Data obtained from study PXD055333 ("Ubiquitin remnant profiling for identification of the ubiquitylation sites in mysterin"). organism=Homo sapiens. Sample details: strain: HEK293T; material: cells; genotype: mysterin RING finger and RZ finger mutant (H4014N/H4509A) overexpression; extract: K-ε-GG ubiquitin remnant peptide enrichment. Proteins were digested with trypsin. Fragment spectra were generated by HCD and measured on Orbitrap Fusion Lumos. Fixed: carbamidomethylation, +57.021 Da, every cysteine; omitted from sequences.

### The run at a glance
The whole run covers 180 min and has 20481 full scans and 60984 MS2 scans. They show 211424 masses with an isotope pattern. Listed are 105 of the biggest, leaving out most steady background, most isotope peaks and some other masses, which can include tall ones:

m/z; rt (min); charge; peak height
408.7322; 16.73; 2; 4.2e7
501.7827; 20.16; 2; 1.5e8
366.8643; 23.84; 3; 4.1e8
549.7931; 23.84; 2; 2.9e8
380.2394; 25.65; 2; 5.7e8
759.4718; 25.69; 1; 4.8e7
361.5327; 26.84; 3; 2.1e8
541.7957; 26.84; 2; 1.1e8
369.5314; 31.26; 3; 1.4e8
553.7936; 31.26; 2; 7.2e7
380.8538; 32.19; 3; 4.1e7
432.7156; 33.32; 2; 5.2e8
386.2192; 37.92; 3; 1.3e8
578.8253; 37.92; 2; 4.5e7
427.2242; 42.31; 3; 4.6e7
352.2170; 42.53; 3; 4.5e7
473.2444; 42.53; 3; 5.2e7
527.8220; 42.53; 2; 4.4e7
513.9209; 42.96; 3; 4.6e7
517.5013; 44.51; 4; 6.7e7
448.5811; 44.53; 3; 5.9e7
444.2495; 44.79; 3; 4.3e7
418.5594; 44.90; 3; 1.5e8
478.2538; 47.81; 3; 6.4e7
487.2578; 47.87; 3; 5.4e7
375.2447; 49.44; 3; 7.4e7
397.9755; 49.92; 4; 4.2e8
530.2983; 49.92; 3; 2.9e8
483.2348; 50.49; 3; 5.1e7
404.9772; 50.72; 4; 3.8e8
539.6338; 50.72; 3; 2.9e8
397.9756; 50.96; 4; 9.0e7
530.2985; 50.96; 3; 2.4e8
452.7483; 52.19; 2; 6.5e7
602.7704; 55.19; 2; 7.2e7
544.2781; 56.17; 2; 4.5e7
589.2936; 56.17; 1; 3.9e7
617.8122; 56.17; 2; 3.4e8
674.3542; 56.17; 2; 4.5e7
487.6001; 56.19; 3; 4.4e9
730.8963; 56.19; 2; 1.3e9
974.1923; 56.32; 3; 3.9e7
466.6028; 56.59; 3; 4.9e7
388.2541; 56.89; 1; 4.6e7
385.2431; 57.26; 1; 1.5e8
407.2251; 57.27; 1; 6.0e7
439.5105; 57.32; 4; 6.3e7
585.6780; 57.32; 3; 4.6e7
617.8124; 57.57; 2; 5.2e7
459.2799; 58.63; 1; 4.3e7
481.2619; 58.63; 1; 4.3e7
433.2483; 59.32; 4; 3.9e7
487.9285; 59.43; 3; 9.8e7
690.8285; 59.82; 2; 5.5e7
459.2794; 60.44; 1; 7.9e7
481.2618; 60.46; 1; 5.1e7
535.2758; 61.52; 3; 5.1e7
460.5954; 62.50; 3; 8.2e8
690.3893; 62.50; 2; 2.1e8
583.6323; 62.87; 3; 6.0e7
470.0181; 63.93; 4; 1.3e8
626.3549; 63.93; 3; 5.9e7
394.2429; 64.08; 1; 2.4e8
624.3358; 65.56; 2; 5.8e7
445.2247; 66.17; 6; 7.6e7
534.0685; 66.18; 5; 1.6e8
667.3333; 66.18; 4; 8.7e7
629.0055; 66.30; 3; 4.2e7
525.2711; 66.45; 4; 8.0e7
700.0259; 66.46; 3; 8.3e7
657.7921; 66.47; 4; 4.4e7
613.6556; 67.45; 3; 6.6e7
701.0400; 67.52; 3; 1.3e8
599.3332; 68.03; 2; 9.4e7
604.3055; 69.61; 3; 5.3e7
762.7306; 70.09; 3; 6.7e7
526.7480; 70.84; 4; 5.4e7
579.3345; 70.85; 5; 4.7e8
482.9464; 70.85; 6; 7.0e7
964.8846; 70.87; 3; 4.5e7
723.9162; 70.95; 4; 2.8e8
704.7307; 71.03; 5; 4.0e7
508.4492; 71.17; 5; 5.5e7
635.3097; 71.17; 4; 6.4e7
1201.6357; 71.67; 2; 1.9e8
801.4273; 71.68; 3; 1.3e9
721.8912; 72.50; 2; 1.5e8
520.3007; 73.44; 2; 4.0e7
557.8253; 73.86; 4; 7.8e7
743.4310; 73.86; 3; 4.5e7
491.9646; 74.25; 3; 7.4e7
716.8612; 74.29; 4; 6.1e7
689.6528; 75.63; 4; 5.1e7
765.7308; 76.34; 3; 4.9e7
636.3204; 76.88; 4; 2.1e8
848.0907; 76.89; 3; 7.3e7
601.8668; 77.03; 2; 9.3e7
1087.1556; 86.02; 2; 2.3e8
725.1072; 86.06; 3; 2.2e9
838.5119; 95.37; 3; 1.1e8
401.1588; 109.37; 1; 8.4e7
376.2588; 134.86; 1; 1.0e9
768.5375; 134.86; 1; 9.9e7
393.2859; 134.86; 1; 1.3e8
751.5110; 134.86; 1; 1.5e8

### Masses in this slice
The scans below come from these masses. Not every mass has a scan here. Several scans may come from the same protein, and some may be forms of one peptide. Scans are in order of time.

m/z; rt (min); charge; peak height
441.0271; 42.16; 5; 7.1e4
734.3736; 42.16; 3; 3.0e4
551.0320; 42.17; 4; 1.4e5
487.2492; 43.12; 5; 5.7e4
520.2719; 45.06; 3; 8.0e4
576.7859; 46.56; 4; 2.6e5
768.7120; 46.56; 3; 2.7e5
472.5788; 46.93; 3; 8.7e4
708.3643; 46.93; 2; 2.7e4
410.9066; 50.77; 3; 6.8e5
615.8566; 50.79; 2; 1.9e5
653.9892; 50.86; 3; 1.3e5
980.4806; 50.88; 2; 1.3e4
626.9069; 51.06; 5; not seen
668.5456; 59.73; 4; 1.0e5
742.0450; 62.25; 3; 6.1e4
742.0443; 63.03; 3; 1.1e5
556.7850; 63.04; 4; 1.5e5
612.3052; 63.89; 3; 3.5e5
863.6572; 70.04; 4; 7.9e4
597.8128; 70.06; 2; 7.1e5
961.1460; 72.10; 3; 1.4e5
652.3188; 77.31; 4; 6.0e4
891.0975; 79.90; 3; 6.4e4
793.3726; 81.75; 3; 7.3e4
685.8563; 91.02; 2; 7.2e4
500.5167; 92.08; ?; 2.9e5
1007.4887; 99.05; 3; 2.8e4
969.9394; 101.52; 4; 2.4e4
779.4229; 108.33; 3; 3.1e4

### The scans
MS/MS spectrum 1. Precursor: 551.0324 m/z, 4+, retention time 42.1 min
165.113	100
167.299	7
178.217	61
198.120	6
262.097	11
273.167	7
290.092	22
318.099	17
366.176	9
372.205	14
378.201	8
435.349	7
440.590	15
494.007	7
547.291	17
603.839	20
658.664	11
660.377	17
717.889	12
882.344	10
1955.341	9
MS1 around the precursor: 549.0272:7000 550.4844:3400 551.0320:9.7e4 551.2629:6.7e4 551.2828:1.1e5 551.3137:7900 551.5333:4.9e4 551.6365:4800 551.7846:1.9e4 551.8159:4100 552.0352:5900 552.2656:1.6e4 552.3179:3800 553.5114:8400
Interpreted peaks: {"372.21": "y5(2+)", "547.29": "y8(2+)", "603.84": "y9(2+)", "660.38": "y10(2+)", "440.59": "y10(3+)", "717.89": "y11(2+)", "366.18": "b3", "882.34": "b8"}
Match: DLHDANTDLIGRHPK(gg)QEK (good, 85%); alternatively DLHDANTDLIGRHPKQEK(gg) (speculative, 5%)
Too few site-determining ions to place the modification firmly.

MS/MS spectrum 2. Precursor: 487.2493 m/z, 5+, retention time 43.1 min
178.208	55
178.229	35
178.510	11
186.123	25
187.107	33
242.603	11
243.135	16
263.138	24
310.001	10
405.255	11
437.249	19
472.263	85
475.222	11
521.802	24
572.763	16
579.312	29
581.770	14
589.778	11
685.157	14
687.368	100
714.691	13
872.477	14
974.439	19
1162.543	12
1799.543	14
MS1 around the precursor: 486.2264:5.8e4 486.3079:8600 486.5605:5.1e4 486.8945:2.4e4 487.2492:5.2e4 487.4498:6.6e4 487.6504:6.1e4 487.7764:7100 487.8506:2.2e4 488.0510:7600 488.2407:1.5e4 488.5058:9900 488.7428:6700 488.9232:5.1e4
Interpreted peaks: {"687.37": "y6", "872.48": "y8", "472.26": "y9(2+)", "521.80": "y10(2+)", "579.31": "y11(2+)", "974.44": "b7", "1162.54": "b9", "581.77": "b9(2+)", "572.76": "b9-H2O(2+)", "186.12": "internal GK"}
Match: KESK(gg)EEETSIDVAGKPNEVTK (tentative, 45%); alternatively K(gg)ESKEEETSIDVAGKPNEVTK (tentative, 45%)
Too few site-determining ions to place the modification firmly.

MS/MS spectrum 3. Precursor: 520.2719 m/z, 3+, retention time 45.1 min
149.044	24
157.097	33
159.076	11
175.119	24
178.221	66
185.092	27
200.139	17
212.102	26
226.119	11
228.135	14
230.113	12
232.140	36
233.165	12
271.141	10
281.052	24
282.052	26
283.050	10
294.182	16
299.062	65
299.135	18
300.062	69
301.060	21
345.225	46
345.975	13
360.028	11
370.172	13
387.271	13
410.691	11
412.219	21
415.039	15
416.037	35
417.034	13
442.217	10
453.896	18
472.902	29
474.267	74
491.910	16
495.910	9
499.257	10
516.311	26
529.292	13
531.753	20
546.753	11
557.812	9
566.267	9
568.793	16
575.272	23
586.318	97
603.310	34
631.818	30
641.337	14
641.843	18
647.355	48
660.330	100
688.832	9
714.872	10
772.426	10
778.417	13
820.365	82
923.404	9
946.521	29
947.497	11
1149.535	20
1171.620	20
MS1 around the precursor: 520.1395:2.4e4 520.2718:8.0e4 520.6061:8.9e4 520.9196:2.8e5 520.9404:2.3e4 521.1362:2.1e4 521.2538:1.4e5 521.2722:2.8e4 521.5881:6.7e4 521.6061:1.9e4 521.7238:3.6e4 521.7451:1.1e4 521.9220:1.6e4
Interpreted peaks: {"175.12": "y1", "387.27": "y3", "516.31": "y4", "647.36": "y5", "946.52": "y7", "1171.62": "y9", "586.32": "y9(2+)", "159.08": "b2", "641.34": "y10-H2O(2+)", "370.17": "b4-H2O", "641.84": "y10-H2O(2+) isotope"}
Match: TGTQPQGK(gg)MEVLR (firm, 99%)

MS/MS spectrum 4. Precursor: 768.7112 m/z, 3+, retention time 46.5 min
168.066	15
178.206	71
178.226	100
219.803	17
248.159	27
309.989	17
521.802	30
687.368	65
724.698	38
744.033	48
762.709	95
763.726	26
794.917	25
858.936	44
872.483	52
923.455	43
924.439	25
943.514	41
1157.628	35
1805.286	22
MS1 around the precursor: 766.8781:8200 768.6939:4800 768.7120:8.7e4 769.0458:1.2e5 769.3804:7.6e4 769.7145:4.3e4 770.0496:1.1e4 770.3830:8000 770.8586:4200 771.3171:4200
Interpreted peaks: {"248.16": "y2", "687.37": "y6", "872.48": "y8", "943.51": "y9", "521.80": "y10(2+)", "1157.63": "y11", "858.94": "y16(2+)", "923.46": "y17(2+)", "762.71": "precursor-H2O(3+)"}
Match: ESK(gg)EEETSIDVAGKPNEVTK (good, 90%)

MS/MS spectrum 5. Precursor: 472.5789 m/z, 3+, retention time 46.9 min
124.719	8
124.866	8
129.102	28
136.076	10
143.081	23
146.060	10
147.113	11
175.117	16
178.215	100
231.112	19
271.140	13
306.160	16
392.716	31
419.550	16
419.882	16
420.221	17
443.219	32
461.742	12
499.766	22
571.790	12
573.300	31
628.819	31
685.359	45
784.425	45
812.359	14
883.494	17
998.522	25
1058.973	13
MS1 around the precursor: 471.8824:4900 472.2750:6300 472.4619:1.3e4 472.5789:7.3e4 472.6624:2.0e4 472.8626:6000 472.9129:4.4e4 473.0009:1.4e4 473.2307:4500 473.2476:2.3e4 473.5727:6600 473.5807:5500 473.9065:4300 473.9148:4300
Interpreted peaks: {"175.12": "y1", "306.16": "y2", "443.22": "y3", "685.36": "y4", "784.43": "y5", "392.72": "y5(2+)", "883.49": "y6", "998.52": "y7", "499.77": "y7(2+)", "573.30": "y8(2+)", "143.08": "b2", "271.14": "b3", "628.82": "y9-NH3(2+)"}
Match: AAQFDVVK(gg)HMR (firm, 99%)

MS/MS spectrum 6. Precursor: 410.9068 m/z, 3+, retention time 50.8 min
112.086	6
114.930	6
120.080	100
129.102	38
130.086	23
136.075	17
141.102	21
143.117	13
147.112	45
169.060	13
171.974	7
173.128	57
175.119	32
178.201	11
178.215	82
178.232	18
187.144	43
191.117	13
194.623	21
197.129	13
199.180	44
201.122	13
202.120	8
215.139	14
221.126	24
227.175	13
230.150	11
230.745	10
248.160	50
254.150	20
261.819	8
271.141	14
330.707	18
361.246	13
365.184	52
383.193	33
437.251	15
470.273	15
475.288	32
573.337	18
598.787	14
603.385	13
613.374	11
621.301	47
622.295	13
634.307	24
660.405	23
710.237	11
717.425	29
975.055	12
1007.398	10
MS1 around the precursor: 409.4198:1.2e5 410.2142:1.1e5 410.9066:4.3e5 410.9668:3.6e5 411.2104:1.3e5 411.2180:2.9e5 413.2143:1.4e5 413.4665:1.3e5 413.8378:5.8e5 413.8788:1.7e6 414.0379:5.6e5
Interpreted peaks: {"147.11": "y1", "248.16": "y2", "361.25": "y3", "475.29": "y4", "603.39": "y5", "660.41": "y6", "330.71": "y6(2+)", "227.18": "b2", "129.10": "y1-H2O", "130.09": "y1-NH3", "230.15": "y2-H2O", "199.18": "a2"}
Match: ILTGADGKNLTK (firm, 99%)

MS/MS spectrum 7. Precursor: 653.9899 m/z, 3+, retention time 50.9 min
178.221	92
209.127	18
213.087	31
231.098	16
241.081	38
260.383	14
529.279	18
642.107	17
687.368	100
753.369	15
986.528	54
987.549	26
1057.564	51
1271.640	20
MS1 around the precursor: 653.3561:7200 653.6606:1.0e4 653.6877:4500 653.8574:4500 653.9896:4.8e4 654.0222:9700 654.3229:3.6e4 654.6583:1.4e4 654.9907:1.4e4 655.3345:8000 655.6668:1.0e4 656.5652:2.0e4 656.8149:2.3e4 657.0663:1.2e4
Interpreted peaks: {"687.37": "y6", "986.53": "y8", "1057.56": "y9", "241.08": "b2-H2O", "231.10": "a2"}
Match: EEETSIDVAGK(gg)PNEVTK (good, 90%)

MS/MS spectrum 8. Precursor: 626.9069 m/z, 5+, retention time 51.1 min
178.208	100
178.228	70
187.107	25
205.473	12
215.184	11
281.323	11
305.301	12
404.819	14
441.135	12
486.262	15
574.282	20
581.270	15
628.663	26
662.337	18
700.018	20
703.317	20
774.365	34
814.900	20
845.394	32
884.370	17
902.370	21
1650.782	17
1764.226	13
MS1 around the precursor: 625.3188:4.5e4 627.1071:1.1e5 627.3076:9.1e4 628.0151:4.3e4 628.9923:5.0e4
Interpreted peaks: {"574.28": "y5", "703.32": "y6", "774.37": "y7", "845.39": "y8", "628.66": "y17(3+)", "700.02": "y19(3+)", "902.37": "b8-H2O"}
Match: ESKEEETSIDVAGKPNEVTK(gg)AAESPDQK (tentative, 40%); alternatively ESKEEETSIDVAGK(gg)PNEVTKAAESPDQK (speculative, 15%); alternatively ESK(gg)EEETSIDVAGKPNEVTKAAESPDQK (speculative, 5%); alternatively none of these (tentative, 40%)
Too few site-determining ions to place the modification firmly.

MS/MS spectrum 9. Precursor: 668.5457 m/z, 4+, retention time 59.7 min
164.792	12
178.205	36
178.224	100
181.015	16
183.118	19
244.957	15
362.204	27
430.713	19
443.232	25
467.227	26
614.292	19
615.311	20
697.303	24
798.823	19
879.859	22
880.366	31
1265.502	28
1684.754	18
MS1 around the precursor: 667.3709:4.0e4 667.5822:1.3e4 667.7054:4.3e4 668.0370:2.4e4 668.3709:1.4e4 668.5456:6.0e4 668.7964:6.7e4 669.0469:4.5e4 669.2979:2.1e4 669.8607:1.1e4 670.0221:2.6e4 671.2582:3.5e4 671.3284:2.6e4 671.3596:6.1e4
Interpreted peaks: {"467.23": "y3", "614.29": "y4", "1265.50": "y9", "697.30": "y10(2+)", "879.86": "y13(2+)", "1684.75": "b12", "880.37": "y13(2+) isotope"}
Match: (ac)-SHK(gg)QIYYSDKYDDEEFEYR (good, 85%); alternatively none of these (speculative, 15%)

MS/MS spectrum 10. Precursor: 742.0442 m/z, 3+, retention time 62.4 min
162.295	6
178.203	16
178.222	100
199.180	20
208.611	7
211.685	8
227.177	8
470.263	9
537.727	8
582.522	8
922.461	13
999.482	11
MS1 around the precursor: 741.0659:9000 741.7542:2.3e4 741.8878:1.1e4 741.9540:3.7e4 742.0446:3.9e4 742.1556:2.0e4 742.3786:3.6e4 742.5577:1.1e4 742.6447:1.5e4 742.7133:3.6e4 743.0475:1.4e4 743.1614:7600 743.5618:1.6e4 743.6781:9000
Interpreted peaks: {"922.46": "y6", "999.48": "y14(2+)", "227.18": "b2", "199.18": "a2"}
Match: IIIDKEYYYTK(gg)EEQFK (tentative, 50%); alternatively IIIDK(gg)EYYYTKEEQFK (speculative, 5%); alternatively none of these (tentative, 45%)
Too few site-determining ions to place the modification firmly.

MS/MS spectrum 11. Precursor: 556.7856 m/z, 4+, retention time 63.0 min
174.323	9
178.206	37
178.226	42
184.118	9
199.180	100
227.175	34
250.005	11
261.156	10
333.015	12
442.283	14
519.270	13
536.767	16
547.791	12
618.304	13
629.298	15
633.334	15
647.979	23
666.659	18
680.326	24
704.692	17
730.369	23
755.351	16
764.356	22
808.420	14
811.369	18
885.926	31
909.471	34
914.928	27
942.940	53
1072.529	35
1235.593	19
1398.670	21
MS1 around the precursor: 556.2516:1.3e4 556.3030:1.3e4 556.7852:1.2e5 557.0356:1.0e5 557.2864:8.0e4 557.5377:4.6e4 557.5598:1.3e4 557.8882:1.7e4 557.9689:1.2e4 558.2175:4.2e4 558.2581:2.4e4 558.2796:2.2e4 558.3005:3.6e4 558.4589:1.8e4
Interpreted peaks: {"680.33": "y5", "808.42": "y6", "909.47": "y7", "1072.53": "y8", "536.77": "y8(2+)", "1235.59": "y9", "618.30": "y9(2+)", "1398.67": "y10", "764.36": "y11(2+)", "942.94": "y13(2+)", "666.66": "y14(3+)", "227.18": "b2", "755.35": "y11-H2O(2+)", "199.18": "a2"}
Match: IIIDK(gg)EYYYTKEEQFK (firm, 99%)

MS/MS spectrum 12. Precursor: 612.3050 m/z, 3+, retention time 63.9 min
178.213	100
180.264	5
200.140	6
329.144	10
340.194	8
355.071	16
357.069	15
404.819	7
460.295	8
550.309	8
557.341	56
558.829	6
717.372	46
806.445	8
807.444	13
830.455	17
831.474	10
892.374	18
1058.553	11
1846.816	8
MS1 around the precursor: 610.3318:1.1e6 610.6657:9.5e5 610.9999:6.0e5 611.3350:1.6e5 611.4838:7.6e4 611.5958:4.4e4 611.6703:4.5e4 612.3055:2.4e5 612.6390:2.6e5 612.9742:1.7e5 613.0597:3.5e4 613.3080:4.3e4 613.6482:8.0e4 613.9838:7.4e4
Interpreted peaks: {"460.30": "y3", "557.34": "y4", "717.37": "y5", "830.46": "y6", "1058.55": "y8", "329.14": "b3", "892.37": "b8", "200.14": "y2-H2O"}
Match: VNDFETADILCPK(gg)AK (firm, 98%)

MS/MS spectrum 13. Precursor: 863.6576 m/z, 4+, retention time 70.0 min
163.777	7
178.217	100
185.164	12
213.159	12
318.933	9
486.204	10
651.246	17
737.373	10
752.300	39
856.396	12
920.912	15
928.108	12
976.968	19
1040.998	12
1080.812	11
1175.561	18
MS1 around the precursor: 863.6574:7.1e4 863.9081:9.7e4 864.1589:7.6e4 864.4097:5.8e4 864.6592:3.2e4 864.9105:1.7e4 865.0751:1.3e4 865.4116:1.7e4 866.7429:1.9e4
Interpreted peaks: {"651.25": "y5", "752.30": "y6", "213.16": "b2", "185.16": "a2"}
Match: VLCQGLK(gg)DSPCQLEALKLESCGVTSDNCR (speculative, 30%); alternatively VLCQGLKDSPCQLEALK(gg)LESCGVTSDNCR (speculative, 30%); alternatively none of these (tentative, 40%)
Too few site-determining ions to place the modification firmly.

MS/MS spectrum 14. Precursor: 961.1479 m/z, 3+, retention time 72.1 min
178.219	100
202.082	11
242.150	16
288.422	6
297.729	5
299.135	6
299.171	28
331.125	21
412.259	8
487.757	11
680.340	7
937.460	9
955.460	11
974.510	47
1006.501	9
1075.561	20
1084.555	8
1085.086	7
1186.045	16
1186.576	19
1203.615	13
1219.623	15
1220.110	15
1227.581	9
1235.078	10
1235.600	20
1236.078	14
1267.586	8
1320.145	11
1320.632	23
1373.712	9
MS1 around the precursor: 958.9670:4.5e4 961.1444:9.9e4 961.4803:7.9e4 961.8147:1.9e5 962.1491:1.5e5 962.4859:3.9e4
Interpreted peaks: {"974.51": "y7", "487.76": "y7(2+)", "1075.56": "y8", "1203.62": "y9", "1373.71": "y11", "1219.62": "y21(2+)", "202.08": "b2", "331.13": "b3", "1267.59": "b12", "1186.58": "y9-NH3", "955.46": "precursor-NH3(3+)", "299.17": "internal LQG"}
Match: SNELGDVGVHCVLQGLQTPSCK(gg)IQK (good, 90%)

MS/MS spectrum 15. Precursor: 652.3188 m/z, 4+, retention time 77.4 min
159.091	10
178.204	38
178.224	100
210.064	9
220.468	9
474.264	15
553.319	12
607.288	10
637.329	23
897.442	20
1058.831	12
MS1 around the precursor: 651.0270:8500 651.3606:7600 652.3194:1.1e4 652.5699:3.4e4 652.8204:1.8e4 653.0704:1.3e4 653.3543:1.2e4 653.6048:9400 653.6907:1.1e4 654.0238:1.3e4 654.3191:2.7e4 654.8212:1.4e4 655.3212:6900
Interpreted peaks: {"474.26": "y4", "637.33": "y5", "897.44": "y7", "159.09": "immonium W"}
Match: SSSPELVTHLK(gg)WDDPYYDIAR (tentative, 60%); alternatively none of these (tentative, 40%)

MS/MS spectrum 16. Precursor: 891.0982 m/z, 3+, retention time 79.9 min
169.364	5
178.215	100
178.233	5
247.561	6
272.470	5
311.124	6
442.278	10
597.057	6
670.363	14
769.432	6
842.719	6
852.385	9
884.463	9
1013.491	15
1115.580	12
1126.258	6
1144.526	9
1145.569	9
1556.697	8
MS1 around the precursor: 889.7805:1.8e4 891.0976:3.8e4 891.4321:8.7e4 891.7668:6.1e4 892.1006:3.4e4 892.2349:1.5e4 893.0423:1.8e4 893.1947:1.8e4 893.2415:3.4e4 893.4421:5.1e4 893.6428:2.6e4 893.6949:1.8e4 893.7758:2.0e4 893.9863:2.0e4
Interpreted peaks: {"442.28": "y4", "670.36": "y6", "769.43": "y7", "884.46": "y8", "1013.49": "y9", "1144.53": "y10", "1556.70": "y14", "852.39": "y15(2+)", "1115.58": "b9"}
Match: NDGNLK(gg)VIFPDAEMEDVNNPGLR (good, 90%)

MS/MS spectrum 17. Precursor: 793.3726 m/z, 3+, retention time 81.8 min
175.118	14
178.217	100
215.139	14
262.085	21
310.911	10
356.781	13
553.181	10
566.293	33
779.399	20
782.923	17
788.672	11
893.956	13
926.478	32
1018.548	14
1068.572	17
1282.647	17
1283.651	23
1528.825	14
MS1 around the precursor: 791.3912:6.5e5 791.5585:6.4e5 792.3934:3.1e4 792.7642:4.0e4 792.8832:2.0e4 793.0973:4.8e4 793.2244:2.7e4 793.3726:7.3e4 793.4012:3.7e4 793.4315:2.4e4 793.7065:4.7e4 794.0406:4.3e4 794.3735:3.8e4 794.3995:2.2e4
Interpreted peaks: {"175.12": "y1", "566.29": "y4", "779.40": "y6", "926.48": "y7", "1282.65": "y9", "262.09": "b2", "1283.65": "y9 isotope"}
Match: TCNTMNQFVNK(gg)FNVLYDR (good, 90%)

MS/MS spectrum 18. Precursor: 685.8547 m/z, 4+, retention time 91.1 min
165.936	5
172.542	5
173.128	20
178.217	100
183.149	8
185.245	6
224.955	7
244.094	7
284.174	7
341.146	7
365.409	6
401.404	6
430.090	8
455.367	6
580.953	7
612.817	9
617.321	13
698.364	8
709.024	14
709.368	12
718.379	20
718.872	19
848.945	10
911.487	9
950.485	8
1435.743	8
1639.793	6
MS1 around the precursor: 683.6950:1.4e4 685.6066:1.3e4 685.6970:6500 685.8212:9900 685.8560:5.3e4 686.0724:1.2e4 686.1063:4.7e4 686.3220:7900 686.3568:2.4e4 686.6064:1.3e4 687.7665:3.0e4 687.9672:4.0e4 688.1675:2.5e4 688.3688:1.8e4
Interpreted peaks: {"284.17": "y2", "698.36": "y5", "848.95": "y14(2+)", "617.32": "b5"}
Match: FLENIPQDSSDAIVSK(gg)AIDLWHK (tentative, 60%); alternatively none of these (tentative, 40%)

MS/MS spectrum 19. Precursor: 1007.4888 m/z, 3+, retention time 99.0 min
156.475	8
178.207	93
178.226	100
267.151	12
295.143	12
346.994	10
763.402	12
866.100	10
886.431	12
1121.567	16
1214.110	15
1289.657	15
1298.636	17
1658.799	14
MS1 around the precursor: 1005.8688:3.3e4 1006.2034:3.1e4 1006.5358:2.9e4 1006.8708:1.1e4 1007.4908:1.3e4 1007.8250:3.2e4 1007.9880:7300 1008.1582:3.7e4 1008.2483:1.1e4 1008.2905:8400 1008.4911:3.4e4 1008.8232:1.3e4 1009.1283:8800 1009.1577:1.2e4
Interpreted peaks: {"1658.80": "y15", "886.43": "y16(2+)", "1214.11": "y21(2+)", "295.14": "b2", "267.15": "a2"}
Match: FFMPAWNLEIIGTYAQTEMGHGTHLR (tentative, 60%); alternatively none of these (tentative, 40%)

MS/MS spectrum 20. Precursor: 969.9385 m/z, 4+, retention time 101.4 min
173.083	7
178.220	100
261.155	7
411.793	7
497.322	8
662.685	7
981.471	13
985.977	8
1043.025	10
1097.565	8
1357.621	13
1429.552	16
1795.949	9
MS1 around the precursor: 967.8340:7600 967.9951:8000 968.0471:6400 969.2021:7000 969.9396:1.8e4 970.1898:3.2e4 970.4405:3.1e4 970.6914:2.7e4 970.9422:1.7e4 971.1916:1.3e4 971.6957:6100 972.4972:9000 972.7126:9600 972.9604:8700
Interpreted peaks: {"261.16": "y2", "981.47": "y8", "985.98": "y16(2+)"}
Match: TDFYDQCNDVGLMAYLGTITK(gg)TCNTMNQFVNK (tentative, 60%); alternatively none of these (tentative, 40%)

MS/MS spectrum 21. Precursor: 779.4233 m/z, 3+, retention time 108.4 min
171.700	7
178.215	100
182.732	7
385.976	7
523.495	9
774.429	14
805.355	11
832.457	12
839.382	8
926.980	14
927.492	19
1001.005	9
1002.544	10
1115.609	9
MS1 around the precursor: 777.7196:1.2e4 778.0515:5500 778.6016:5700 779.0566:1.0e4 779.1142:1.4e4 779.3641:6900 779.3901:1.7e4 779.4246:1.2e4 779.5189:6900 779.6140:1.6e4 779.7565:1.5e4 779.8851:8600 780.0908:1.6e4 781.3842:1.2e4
Interpreted peaks: {"774.43": "y6", "1002.54": "y8", "1115.61": "y9", "832.46": "b7"}
Match: RSVFQTINQFLDLTLFTHR (tentative, 60%); alternatively none of these (tentative, 40%)

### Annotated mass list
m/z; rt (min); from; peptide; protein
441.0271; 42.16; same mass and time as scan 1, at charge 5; DLHDANTDLIGRHPK(gg)QEK (site uncertain); SLC16A1
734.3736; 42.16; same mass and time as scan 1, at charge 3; DLHDANTDLIGRHPK(gg)QEK (site uncertain); SLC16A1
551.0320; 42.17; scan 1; DLHDANTDLIGRHPK(gg)QEK (site uncertain); SLC16A1
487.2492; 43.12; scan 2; KESK(gg)EEETSIDVAGKPNEVTK (site uncertain); SLC16A1
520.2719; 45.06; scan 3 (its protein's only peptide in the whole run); TGTQPQGK(gg)MEVLR; DTX2 (rests on one peptide)
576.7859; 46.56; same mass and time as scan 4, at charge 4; ESK(gg)EEETSIDVAGKPNEVTK; SLC16A1
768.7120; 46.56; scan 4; ESK(gg)EEETSIDVAGKPNEVTK; SLC16A1
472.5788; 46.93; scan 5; AAQFDVVK(gg)HMR; POLR3B
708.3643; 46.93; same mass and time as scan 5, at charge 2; AAQFDVVK(gg)HMR; POLR3B
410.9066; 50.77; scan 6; ILTGADGKNLTK; NUF2
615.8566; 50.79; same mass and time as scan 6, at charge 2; ILTGADGKNLTK; NUF2
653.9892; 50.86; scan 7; EEETSIDVAGK(gg)PNEVTK; SLC16A1
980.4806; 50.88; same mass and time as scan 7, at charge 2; EEETSIDVAGK(gg)PNEVTK; SLC16A1
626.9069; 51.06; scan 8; ESKEEETSIDVAGKPNEVTK(gg)AAESPDQK (only a guess); SLC16A1, if the peptide is right
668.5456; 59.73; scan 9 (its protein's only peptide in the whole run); (ac)-SHK(gg)QIYYSDKYDDEEFEYR; CKS1B (rests on one peptide)
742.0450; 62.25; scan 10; IIIDKEYYYTK(gg)EEQFK (only a guess); COPS6, if the peptide is right
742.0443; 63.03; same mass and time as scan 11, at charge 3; IIIDK(gg)EYYYTKEEQFK; COPS6
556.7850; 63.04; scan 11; IIIDK(gg)EYYYTKEEQFK; COPS6
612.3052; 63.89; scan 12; VNDFETADILCPK(gg)AK; NUF2
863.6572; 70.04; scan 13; VLCQGLK(gg)DSPCQLEALKLESCGVTSDNCR (only a guess); RNH1, if the peptide is right
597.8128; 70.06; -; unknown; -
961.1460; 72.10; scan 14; SNELGDVGVHCVLQGLQTPSCK(gg)IQK; RNH1
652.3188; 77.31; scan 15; SSSPELVTHLK(gg)WDDPYYDIAR (uncertain); ARHGAP1, if the peptide is right
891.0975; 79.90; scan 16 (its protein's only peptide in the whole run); NDGNLK(gg)VIFPDAEMEDVNNPGLR; CDK5RAP1 (rests on one peptide)
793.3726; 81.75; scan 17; TCNTMNQFVNK(gg)FNVLYDR; COPS6
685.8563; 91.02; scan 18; FLENIPQDSSDAIVSK(gg)AIDLWHK (uncertain); TBC1D7, if the peptide is right
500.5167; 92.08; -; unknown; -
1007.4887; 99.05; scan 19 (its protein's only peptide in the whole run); FFMPAWNLEIIGTYAQTEMGHGTHLR (uncertain); ACOX1 (or a close relative), if the peptide is right (rests on one peptide)
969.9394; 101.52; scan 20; TDFYDQCNDVGLMAYLGTITK(gg)TCNTMNQFVNK (uncertain); COPS6, if the peptide is right
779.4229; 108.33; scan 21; RSVFQTINQFLDLTLFTHR (uncertain); SLC16A1, if the peptide is right

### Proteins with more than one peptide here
- Scans 1, 2, 4 and 7: 4 peptides of Monocarboxylate transporter 1 (SLC16A1, P53985). These scans cover residues 225-242 and 459-479 of its 500 residues. Scans 8 and 21 may belong here too.
- Scans 6 and 12: 2 peptides of Kinetochore protein Nuf2 (NUF2, Q9BZD4). These scans cover residues 22-33 and 101-115 of its 464 residues.
- Scans 11 and 17: 2 peptides of COP9 signalosome complex subunit 6 (COPS6, Q7L5N1). These scans cover residues 98-113 and 298-315 of its 327 residues. Scans 10 and 20 may belong here too.